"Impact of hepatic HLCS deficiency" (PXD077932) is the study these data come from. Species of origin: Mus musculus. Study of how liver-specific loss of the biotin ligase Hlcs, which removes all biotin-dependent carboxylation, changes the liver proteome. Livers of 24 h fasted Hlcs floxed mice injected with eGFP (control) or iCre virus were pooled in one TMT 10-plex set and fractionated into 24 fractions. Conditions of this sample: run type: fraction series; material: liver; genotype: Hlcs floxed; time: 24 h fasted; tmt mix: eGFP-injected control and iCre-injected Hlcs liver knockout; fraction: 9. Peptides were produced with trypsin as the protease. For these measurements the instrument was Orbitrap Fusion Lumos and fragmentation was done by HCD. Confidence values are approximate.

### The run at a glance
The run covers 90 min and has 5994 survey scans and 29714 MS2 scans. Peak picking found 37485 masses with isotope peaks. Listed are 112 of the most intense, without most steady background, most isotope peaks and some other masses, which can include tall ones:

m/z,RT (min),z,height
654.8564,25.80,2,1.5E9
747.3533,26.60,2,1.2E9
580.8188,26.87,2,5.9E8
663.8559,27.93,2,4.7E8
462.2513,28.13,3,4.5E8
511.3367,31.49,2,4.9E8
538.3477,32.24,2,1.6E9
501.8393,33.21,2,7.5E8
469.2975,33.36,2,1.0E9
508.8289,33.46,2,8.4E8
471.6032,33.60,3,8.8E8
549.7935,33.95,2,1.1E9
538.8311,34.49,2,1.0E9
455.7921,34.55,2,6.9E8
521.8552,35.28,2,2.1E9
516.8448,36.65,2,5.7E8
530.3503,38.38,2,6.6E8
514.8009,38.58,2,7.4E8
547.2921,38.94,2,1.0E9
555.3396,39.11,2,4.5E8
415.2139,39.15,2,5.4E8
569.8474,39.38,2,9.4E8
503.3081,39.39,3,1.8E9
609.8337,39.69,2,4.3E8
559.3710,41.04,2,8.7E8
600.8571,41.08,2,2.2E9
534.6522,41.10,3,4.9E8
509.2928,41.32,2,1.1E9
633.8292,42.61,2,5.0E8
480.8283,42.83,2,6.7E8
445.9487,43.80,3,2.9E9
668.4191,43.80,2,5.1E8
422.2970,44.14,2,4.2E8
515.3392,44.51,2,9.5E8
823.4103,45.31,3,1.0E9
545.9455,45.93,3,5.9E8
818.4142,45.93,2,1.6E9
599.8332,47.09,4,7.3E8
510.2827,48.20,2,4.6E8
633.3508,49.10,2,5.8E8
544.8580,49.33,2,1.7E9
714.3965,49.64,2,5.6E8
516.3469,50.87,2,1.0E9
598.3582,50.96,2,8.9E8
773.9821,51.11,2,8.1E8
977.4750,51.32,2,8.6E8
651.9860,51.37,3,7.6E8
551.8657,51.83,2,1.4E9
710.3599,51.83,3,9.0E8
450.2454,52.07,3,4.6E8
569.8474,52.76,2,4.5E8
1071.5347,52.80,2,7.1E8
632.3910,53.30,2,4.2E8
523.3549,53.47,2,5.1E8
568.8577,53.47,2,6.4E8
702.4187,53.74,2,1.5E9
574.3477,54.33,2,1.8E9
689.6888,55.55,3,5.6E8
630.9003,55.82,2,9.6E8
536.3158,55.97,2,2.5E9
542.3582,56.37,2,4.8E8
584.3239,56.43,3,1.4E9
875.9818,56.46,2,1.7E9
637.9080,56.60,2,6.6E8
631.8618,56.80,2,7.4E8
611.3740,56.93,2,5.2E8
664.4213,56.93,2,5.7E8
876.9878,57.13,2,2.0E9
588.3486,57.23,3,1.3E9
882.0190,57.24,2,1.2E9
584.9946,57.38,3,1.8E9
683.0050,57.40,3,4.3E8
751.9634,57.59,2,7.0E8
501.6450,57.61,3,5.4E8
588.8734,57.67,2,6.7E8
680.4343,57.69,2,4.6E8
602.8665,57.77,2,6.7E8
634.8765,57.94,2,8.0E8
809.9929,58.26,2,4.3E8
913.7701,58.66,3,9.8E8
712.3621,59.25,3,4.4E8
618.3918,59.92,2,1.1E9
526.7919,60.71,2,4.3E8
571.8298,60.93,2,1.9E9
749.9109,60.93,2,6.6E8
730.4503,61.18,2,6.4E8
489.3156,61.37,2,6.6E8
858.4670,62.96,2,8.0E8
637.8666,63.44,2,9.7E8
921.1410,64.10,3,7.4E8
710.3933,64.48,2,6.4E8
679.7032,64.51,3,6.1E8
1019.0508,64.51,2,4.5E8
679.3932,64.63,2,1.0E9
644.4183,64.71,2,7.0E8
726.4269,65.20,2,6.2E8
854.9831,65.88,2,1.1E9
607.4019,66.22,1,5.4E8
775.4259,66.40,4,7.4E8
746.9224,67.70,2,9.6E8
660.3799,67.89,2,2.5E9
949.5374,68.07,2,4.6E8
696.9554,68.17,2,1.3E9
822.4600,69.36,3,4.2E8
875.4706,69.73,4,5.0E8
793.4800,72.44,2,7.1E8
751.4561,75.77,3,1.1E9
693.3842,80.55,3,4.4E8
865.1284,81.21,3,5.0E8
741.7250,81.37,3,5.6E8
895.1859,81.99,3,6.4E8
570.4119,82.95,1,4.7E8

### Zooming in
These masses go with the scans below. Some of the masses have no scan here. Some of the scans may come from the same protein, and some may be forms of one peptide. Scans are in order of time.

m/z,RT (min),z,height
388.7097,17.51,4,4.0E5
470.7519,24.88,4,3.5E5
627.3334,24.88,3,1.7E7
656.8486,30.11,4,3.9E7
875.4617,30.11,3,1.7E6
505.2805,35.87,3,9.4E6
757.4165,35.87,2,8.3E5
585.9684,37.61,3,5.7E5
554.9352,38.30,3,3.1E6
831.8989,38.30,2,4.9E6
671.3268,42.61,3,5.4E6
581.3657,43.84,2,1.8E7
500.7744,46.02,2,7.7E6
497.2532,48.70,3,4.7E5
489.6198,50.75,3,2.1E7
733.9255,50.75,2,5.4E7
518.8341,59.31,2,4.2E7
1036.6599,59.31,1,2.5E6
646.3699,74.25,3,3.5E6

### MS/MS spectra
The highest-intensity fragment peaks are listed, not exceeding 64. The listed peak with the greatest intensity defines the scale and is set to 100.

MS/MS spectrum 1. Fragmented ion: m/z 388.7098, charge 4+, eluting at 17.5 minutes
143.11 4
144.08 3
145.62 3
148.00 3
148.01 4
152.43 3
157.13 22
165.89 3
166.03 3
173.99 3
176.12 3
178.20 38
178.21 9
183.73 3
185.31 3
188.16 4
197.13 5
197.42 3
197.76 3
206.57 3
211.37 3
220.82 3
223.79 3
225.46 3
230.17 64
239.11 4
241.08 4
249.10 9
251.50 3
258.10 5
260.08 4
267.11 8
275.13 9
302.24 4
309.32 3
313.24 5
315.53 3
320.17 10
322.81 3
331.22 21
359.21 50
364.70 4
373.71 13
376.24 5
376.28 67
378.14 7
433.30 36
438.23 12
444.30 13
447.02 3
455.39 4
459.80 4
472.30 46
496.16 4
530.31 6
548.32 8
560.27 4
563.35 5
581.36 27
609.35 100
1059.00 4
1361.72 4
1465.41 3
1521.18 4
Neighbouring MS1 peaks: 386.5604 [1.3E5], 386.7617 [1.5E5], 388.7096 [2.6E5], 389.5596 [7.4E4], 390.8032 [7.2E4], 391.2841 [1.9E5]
Leading candidate: [TMT6plex]-EIHHEEDGK[TMT6plex] 0.99
Source protein: High mobility group nucleosome-binding domain-containing protein 5 (Hmgn5, Q9JL35)
Assigned peaks:
ion	m/z
tag ion	230.17
int(HE-CO)	239.11
int(HE-H2O)	249.10
int(HE)	267.11
int(HH)	275.13
a1	331.22
b1	359.21
b4-H2O 2+	364.70
b4 2+	373.71
y1	376.28
y2	433.30
b5 2+	438.23
a2	444.30
b2	472.30
y3-H2O	530.31
y3	548.32
b7 2+	560.27
a3	581.36
b3	609.35

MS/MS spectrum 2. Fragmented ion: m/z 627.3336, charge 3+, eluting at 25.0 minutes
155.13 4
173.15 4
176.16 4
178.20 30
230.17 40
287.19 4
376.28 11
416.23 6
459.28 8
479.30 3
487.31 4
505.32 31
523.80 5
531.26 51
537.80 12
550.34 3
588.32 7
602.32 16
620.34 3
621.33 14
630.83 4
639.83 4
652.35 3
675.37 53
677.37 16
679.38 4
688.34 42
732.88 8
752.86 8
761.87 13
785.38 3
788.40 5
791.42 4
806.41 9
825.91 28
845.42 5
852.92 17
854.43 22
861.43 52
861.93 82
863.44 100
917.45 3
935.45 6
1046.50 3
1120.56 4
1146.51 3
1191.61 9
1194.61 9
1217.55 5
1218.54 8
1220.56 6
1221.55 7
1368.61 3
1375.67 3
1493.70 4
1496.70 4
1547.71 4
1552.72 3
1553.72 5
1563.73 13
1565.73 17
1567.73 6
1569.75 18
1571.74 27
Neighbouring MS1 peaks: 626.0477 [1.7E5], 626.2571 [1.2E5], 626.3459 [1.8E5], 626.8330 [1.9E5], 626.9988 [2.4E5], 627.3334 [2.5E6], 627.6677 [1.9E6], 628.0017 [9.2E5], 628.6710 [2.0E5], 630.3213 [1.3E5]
Leading candidate: [TMT6plex]-GEDGK[TMT6plex]EEGDEK[TMT6plex] 0.99
Source protein: High mobility group nucleosome-binding domain-containing protein 5 (Hmgn5, Q9JL35)
Assigned peaks:
ion	m/z
tag ion	230.17
b1	287.19
y1	376.28
b2	416.23
y2-H2O	487.31
y2	505.32
b3	531.26
b6 2+	537.80
b7 2+	602.32
y3	620.34
prec-H2O 3+	621.33
b8 2+	630.83
y8 2+	675.37
y4	677.37
b9 2+	688.34
y9 2+	732.88
b10 2+	752.86
y5-H2O	788.40
y5	806.41
y6	935.45
b9	1375.67

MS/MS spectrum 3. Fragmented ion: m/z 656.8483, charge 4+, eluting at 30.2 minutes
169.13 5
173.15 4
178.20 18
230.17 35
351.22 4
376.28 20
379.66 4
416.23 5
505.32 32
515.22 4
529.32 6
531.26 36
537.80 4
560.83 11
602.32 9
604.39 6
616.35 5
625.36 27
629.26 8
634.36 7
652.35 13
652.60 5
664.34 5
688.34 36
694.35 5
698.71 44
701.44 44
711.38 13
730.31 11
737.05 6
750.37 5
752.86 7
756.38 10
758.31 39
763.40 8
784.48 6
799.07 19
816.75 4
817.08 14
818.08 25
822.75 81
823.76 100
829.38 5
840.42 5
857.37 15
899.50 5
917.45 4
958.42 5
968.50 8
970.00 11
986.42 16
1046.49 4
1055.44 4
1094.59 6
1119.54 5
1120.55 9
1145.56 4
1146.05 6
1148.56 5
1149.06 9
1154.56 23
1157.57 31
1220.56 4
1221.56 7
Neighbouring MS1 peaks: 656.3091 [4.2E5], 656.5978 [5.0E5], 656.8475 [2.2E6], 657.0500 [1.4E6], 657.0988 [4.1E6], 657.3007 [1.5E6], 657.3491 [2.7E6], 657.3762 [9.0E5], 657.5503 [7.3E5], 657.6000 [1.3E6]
Against scan 2, this peptide measures about 744.39 Da heavier. Recurring here: that scan's b2, b3, b6 2+, b7 2+, b9 2+, b10 2+, y1 and y2.
Leading candidate: [TMT6plex]-GEDGK[TMT6plex]EEGDEK[TMT6plex]EEEK[TMT6plex] 0.99
Source protein: High mobility group nucleosome-binding domain-containing protein 5 (Hmgn5, Q9JL35)
Assigned peaks:
ion	m/z
tag ion	230.17
y1	376.28
b2	416.23
y2	505.32
b3	531.26
b6 2+	537.80
y5 2+	560.83
b7 2+	602.32
y3-H2O	616.35
y6 2+	625.36
y3	634.36
prec-H2O 4+	652.35
prec-NH3 4+	652.60
b12 3+	664.34
b9 2+	688.34
y12 3+	698.71
y8 2+	711.38
y13 3+	737.05
b14 3+	750.37
b10 2+	752.86
y4	763.40
y10 2+	840.42

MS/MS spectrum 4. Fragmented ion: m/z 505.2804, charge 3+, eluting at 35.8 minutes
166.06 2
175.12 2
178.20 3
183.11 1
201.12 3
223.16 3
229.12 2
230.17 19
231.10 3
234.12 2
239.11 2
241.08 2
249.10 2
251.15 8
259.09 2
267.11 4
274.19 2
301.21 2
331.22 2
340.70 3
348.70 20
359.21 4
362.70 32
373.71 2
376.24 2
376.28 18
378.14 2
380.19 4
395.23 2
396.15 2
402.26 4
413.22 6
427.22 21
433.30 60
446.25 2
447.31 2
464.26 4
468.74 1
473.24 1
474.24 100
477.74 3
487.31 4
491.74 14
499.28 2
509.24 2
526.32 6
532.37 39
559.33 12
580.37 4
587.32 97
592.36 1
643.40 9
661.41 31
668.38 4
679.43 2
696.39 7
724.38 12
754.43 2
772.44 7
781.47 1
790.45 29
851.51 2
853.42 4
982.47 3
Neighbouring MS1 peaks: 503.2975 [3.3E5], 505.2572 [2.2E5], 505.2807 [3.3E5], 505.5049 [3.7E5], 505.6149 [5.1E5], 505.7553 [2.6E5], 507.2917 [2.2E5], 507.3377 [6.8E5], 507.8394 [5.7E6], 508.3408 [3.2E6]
Leading candidate: [TMT6plex]-EDLHEEVGK[TMT6plex] 0.99
Source protein: High mobility group nucleosome-binding domain-containing protein 5 (Hmgn5, Q9JL35)
Assigned peaks:
ion	m/z
int(DL-CO)	201.12
int(LH-CO)	223.16
int(DL)	229.12
tag ion	230.17
int(EE-CO)	231.10
int(HE-CO)	239.11
int(EE-H2O)	241.08
int(HE-H2O)	249.10
int(LH)	251.15
int(EE)	259.09
int(HE)	267.11
a1	331.22
b1	359.21
b4 2+	362.70
y1	376.28
int(HEE-H2O)	378.14
int(LHE)	380.19
int(HEE)	396.15
b5 2+	427.22
y2	433.30
a2	446.25
y6 2+	464.26
b2	474.24
b6 2+	491.74
prec-H2O 3+	499.28
int(LHEE)	509.24
y3	532.37
a3	559.33
b3	587.32
y4-H2O	643.40
y4	661.41
a4	696.39
b4	724.38
y5-H2O	772.44
y5	790.45
b5	853.42
b6	982.47

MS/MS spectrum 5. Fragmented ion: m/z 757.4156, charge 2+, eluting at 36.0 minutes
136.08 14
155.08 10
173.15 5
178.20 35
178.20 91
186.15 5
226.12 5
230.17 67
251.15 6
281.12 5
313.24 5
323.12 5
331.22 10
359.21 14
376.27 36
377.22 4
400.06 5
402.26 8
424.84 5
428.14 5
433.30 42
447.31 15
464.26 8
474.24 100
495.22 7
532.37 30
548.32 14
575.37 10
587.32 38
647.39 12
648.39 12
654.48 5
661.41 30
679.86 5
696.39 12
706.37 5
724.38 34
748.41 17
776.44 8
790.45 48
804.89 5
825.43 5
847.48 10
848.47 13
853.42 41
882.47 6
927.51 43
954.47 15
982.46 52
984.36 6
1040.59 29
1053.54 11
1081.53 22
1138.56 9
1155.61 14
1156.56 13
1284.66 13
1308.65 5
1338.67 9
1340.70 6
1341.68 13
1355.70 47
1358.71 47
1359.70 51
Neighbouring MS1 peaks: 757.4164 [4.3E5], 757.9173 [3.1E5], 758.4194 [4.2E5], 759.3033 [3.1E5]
Same neutral mass as scan 4, in a different charge state and at about the same time. Shared peaks include scan 4's b5, b6, y1, y2, y3, y4, y5 and y6 2+.
Leading candidate: [TMT6plex]-EDLHEEVGK[TMT6plex] 0.99
Source protein: High mobility group nucleosome-binding domain-containing protein 5 (Hmgn5, Q9JL35)
Assigned peaks:
ion	m/z
tag ion	230.17
int(LH)	251.15
a1	331.22
b1	359.21
y1	376.27
y2	433.30
y6 2+	464.26
b2	474.24
int(DLHE)	495.22
y3	532.37
b3	587.32
y4	661.41
a4	696.39
b4-H2O	706.37
b4	724.38
prec-H2O 2+	748.41
y5	790.45
a5	825.43
b5	853.42
y6	927.51
a6	954.47
b6	982.46
y7	1040.59
a7	1053.54
b7	1081.53
b8	1138.56
y8	1155.61

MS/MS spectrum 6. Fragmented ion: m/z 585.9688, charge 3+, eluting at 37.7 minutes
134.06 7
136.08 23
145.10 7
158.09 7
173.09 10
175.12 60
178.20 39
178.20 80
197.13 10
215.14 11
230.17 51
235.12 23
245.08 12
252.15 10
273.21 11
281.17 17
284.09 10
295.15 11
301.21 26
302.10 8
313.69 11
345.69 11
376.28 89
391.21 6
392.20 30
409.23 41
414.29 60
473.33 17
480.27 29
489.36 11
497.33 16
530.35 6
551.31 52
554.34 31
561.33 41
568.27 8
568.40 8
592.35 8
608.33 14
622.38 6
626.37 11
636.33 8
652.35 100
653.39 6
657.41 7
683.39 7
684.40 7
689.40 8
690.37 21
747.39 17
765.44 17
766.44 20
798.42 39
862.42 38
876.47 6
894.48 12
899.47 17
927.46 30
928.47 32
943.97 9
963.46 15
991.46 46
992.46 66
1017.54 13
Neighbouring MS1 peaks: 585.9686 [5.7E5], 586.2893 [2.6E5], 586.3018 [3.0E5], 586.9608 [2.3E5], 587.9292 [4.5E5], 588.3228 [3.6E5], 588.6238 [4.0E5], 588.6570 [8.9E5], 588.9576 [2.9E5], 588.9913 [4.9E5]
Leading candidate: [TMT6plex]-ALM[Oxidation]EGDEITAAPHR 0.99
Source protein: Cilia- and flagella-associated protein 410 (Cfap410, Q8C6G1)
Assigned peaks:
ion	m/z
int(TA-CO)	145.10
y1-NH3	158.09
int(TA)	173.09
y1	175.12
int(IT-H2O)	197.13
int(IT)	215.14
tag ion	230.17
int(PH)	235.12
int(DE)	245.08
a1	273.21
int(EGD-H2O)	284.09
y2-NH3	295.15
b1	301.21
int(EGD)	302.10
y3-NH3	392.20
y3	409.23
b2	414.29
y4	480.27
b3-CH4SO	497.33
y5	551.31
b3	561.33
b4-CH4SO	626.37
y6	652.35
b5-CH4SO	683.39
b4	690.37
b5	747.39
y7	765.44
b6-CH4SO	798.42
b6	862.42
y8-H2O	876.47
y8	894.48
b7-CH4SO	927.46
b7-CH4SO 13C	928.47
a7	963.46
b7	991.46

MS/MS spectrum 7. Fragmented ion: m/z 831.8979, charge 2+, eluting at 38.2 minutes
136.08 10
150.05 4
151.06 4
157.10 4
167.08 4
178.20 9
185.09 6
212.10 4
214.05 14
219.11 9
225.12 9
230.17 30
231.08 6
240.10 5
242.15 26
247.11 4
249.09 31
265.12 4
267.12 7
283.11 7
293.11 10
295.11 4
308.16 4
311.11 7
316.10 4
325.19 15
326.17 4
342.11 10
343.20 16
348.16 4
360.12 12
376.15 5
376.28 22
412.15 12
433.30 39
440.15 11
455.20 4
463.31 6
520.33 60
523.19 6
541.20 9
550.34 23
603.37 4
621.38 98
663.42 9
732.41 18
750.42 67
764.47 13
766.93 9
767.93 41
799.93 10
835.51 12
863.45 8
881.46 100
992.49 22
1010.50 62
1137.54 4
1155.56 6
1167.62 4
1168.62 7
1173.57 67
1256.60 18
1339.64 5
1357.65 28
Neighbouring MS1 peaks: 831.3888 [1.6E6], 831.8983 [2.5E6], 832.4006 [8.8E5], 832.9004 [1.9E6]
Leading candidate: LQTM[Oxidation]YEMETSGK[TMT6plex] 0.99
Source protein: Mitochondrial ornithine transporter 1 (Slc25a15, Q9WVD5)
Assigned peaks:
ion	m/z
immonium Y	136.08
b2-NH3	225.12
tag ion	230.17
int(TM[Oxidation]-H2O)	231.08
b2	242.15
int(TM[Oxidation])	249.09
int(YE-CO)	265.12
int(M[Oxidation]Y-CO)	283.11
int(YE)	293.11
int(M[Oxidation]Y)	311.11
b3-H2O	325.19
b3-NH3	326.17
b3	343.20
y1	376.28
int(TM[Oxidation]Y)	412.15
y2	433.30
int(M[Oxidation]YE)	440.15
y3	520.33
int(TM[Oxidation]YE)	541.20
y4-H2O	603.37
y4	621.38
y5-H2O	732.41
y5	750.42
y6-H2O	863.45
y6	881.46
y7-H2O	992.49
y7	1010.50
y8-H2O	1155.56
y8	1173.57
y9-CH4SO	1256.60
y10-CH4SO	1357.65

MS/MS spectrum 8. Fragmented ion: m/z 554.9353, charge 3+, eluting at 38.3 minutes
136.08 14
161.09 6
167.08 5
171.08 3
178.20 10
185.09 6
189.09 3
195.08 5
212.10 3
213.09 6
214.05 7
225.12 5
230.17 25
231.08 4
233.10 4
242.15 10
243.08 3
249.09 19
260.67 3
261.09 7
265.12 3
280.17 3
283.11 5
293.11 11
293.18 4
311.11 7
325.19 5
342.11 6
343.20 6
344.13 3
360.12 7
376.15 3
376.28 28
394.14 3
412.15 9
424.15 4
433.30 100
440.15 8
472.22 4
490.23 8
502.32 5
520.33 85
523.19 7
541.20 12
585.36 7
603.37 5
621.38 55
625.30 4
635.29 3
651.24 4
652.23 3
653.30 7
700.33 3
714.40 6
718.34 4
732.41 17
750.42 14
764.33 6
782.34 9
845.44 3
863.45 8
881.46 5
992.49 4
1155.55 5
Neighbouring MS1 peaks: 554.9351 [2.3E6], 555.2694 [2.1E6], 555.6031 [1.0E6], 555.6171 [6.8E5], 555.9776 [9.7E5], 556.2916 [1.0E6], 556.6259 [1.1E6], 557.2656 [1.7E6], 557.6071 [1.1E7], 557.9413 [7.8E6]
The same neutral mass as scan 7, at another charge and at about the same time. Recurring here: that scan's b2, b3, y1, y2, y3, y4, y5 and y6.
Leading candidate: LQTM[Oxidation]YEMETSGK[TMT6plex] 0.99
Source protein: Mitochondrial ornithine transporter 1 (Slc25a15, Q9WVD5)
Assigned peaks:
ion	m/z
immonium Y	136.08
int(TS-CO)	161.09
int(TS-H2O)	171.08
int(TS)	189.09
b2-NH3	225.12
tag ion	230.17
int(TM[Oxidation]-H2O)	231.08
int(EM-CO)	233.10
b2	242.15
int(EM-H2O)	243.08
int(TM[Oxidation])	249.09
y3 2+	260.67
int(EM)	261.09
int(YE-CO)	265.12
int(M[Oxidation]Y-CO)	283.11
int(YE)	293.11
int(M[Oxidation]Y)	311.11
b3-H2O	325.19
b3	343.20
y1	376.28
int(TM[Oxidation]Y-H2O)	394.14
int(TM[Oxidation]Y)	412.15
int(YEM)	424.15
y2	433.30
int(M[Oxidation]YE)	440.15
b4-H2O	472.22
b4	490.23
y3-H2O	502.32
y3	520.33
int(TM[Oxidation]YE)	541.20
y4-H2O	603.37
y4	621.38
a5	625.30
b5-H2O	635.29
b5	653.30
b6-CH4SO	718.34
y5-H2O	732.41
y5	750.42
b6-H2O	764.33
b6	782.34
y6-H2O	863.45
y6	881.46
y7-H2O	992.49
y8-H2O	1155.55

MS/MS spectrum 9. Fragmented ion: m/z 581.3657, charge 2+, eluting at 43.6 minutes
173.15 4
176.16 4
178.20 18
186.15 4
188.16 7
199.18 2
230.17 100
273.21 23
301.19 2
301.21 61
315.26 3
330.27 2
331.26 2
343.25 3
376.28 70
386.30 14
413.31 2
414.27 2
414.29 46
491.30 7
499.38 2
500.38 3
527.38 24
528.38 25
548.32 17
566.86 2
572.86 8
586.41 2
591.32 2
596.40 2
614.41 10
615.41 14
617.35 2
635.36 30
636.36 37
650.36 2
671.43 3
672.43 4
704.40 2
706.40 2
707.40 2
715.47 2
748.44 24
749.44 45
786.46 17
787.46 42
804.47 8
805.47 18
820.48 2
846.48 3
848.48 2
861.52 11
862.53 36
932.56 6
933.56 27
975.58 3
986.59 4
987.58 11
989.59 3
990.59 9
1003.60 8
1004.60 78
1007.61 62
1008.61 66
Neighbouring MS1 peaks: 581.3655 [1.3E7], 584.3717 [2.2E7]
Leading candidate: [TMT6plex]-ILASGDK[TMT6plex] 0.98
Source protein: Zinc finger protein 160 (Zfp160, E9Q459)
Assigned peaks:
ion	m/z
tag ion	230.17
a1	315.26
b1	343.25
y1	376.28
y2	491.30
a3	499.38
b3	527.38
y3	548.32
a4	586.41
b4-H2O	596.40
b4	614.41
y4-H2O	617.35
y4	635.36
b5	671.43
y5	706.40
b6	786.46

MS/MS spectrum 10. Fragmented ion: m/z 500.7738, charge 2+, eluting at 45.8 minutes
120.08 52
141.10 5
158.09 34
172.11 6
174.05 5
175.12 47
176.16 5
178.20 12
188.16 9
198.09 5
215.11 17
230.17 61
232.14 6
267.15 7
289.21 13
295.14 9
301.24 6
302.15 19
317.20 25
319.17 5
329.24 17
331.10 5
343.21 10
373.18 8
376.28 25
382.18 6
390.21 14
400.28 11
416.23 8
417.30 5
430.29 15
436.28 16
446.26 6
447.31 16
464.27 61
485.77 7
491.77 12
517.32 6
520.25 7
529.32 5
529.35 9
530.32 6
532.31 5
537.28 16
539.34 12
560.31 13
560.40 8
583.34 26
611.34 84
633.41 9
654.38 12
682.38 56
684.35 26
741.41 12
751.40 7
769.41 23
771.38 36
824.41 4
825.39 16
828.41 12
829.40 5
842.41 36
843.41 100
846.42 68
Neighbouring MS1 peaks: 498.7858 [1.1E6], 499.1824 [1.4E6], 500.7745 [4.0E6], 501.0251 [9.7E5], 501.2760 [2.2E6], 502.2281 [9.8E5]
Leading candidate: [TMT6plex]-SFFASGR 0.99
Source protein: Mitochondrial ornithine transporter 1 (Slc25a15, Q9WVD5)
Assigned peaks:
ion	m/z
immonium F	120.08
y1-NH3	158.09
y1	175.12
y2-NH3	215.11
tag ion	230.17
y2	232.14
int(FF-CO)	267.15
a1	289.21
int(FF)	295.14
y3-NH3	302.15
b1	317.20
y3	319.17
y4-NH3	373.18
y4	390.21
a2	436.28
b2-H2O	446.26
b2	464.27
prec-H2O 2+	491.77
y5-NH3	520.25
y5	537.28
a3	583.34
b3	611.34
a4	654.38
b4	682.38
y6	684.35
a5	741.41
b5-H2O	751.40
b5	769.41

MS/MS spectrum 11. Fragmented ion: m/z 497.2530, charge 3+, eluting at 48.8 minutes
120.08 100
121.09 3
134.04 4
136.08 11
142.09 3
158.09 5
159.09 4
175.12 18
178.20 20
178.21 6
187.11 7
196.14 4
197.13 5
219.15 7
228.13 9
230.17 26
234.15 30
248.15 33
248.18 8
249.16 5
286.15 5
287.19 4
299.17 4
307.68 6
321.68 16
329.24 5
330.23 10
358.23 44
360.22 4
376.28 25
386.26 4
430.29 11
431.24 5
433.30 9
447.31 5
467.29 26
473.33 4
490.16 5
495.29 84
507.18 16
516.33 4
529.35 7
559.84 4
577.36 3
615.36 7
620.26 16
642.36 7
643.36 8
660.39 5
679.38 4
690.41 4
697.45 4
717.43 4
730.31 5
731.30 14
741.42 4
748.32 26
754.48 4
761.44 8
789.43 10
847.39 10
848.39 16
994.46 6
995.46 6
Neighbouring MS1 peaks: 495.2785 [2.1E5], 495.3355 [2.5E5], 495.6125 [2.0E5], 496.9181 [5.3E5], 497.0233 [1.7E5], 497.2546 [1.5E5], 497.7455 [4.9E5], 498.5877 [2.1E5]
Leading candidate: no confident match

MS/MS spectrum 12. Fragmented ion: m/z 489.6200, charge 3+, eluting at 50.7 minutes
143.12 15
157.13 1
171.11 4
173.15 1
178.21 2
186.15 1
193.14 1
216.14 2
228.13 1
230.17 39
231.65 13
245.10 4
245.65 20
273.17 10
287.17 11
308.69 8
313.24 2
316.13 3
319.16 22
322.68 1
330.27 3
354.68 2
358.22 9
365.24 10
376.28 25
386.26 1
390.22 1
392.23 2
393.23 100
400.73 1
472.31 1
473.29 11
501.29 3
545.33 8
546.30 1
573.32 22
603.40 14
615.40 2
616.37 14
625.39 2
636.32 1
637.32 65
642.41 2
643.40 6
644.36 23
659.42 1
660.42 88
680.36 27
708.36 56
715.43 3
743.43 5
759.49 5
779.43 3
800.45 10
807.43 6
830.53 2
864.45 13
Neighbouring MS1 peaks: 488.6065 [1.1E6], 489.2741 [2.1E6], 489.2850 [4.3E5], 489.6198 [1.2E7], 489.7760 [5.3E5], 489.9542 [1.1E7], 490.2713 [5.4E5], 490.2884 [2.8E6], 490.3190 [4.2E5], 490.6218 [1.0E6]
Leading candidate: [TMT6plex]-YPM[Oxidation]AVGLNK[TMT6plex] 0.99
Source protein: Large ribosomal subunit protein eL36 (Rpl36, P47964)
Assigned peaks:
ion	m/z
int(AV-CO)	143.12
int(AV)	171.11
int(LN)	228.13
tag ion	230.17
int(PM[Oxidation])	245.10
int(PM[Oxidation]A)	316.13
a1	365.24
y1	376.28
b1	393.23
y2-H2O	472.31
y2-NH3	473.29
b3-CH4SO	573.32
y3	603.40
b3	637.32
y4-H2O	642.41
y4-NH3	643.40
b4-CH4SO	644.36
y4	660.42
a4	680.36
b4	708.36
b5-CH4SO	743.43
y5	759.49
a5	779.43
b6-CH4SO	800.45
b5	807.43
y6	830.53
b6	864.45

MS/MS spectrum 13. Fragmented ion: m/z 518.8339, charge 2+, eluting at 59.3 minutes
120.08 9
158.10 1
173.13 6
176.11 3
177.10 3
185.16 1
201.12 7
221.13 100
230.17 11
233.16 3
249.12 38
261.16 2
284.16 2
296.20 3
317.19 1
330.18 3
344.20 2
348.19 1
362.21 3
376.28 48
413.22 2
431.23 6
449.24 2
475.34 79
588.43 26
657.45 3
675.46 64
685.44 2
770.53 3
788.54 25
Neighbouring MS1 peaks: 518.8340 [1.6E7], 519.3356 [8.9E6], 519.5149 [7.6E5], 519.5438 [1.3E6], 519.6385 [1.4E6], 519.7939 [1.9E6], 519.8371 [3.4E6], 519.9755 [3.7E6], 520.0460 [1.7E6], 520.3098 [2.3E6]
Leading candidate: TFLSIVK[TMT6plex] 0.99
Source protein: Mitochondrial ornithine transporter 1 (Slc25a15, Q9WVD5)
Assigned peaks:
ion	m/z
immonium F	120.08
int(LS-CO)	173.13
int(LS)	201.12
a2	221.13
tag ion	230.17
int(FL-CO)	233.16
b2	249.12
int(FL)	261.16
int(FLS-H2O)	330.18
b3-H2O	344.20
int(FLS)	348.19
b3	362.21
y1	376.28
b4-H2O	431.23
b4	449.24
y2	475.34
y3	588.43
y4-H2O	657.45
y4	675.46
y5-H2O	770.53
y5	788.54

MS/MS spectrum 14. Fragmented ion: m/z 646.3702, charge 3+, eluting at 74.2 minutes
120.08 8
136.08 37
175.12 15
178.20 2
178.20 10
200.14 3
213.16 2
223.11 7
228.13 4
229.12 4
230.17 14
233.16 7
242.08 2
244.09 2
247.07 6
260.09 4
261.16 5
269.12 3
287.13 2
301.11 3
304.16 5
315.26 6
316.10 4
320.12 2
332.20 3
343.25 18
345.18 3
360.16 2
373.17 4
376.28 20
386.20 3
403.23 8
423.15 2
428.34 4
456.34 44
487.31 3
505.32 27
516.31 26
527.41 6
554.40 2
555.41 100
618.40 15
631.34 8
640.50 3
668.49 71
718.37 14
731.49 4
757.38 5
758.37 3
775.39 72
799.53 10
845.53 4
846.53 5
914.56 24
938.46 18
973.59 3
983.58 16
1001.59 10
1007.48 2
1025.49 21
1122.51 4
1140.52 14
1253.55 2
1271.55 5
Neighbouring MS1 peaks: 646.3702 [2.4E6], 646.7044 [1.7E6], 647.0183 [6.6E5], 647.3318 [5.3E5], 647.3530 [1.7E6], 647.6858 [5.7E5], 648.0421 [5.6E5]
Leading candidate: LFAAYNEGIINLLEK[TMT6plex] 0.95
Source protein: Phosphatidylinositol-binding clathrin assembly protein (Picalm, Q7M6Y3)
Assigned peaks:
ion	m/z
immonium F	120.08
immonium Y	136.08
tag ion	230.17
a2	233.16
b2	261.16
b3	332.20
y1	376.28
b4	403.23
y2-H2O	487.31
y2	505.32
y3	618.40
y4	731.49
y5	845.53

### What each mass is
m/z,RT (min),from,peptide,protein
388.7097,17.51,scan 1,[TMT6plex]-EIHHEEDGK[TMT6plex],Hmgn5
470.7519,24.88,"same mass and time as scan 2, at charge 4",[TMT6plex]-GEDGK[TMT6plex]EEGDEK[TMT6plex],Hmgn5
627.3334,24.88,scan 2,[TMT6plex]-GEDGK[TMT6plex]EEGDEK[TMT6plex],Hmgn5
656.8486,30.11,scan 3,[TMT6plex]-GEDGK[TMT6plex]EEGDEK[TMT6plex]EEEK[TMT6plex],Hmgn5
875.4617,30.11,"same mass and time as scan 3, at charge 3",[TMT6plex]-GEDGK[TMT6plex]EEGDEK[TMT6plex]EEEK[TMT6plex],Hmgn5
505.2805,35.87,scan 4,[TMT6plex]-EDLHEEVGK[TMT6plex],Hmgn5
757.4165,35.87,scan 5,[TMT6plex]-EDLHEEVGK[TMT6plex],Hmgn5
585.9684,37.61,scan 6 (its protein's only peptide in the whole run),[TMT6plex]-ALM[Oxidation]EGDEITAAPHR,Cfap410 (rests on one peptide)
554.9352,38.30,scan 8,LQTM[Oxidation]YEMETSGK[TMT6plex],Slc25a15
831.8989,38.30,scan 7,LQTM[Oxidation]YEMETSGK[TMT6plex],Slc25a15
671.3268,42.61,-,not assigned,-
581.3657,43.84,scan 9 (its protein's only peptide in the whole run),[TMT6plex]-ILASGDK[TMT6plex],Zfp160 (rests on one peptide)
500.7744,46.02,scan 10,[TMT6plex]-SFFASGR,Slc25a15
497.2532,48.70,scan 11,not assigned,-
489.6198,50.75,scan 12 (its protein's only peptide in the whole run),[TMT6plex]-YPM[Oxidation]AVGLNK[TMT6plex],Rpl36 (rests on one peptide)
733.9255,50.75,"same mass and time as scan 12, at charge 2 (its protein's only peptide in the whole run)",[TMT6plex]-YPM[Oxidation]AVGLNK[TMT6plex],Rpl36 (rests on one peptide)
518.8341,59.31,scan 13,TFLSIVK[TMT6plex],Slc25a15
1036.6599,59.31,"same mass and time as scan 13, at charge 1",TFLSIVK[TMT6plex],Slc25a15
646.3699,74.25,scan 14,LFAAYNEGIINLLEK[TMT6plex],Picalm

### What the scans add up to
- Scans 1, 2, 3, 4 and 5: 4 peptides of High mobility group nucleosome-binding domain-containing protein 5 (Hmgn5, Q9JL35). These scans cover residues 185-199, 246-254 and 273-281 of its 406 residues.
- Scans 7, 8, 10 and 13: 3 peptides of Mitochondrial ornithine transporter 1 (Slc25a15, Q9WVD5). These scans cover residues 134-145, 196-202 and 252-258 of its 301 residues.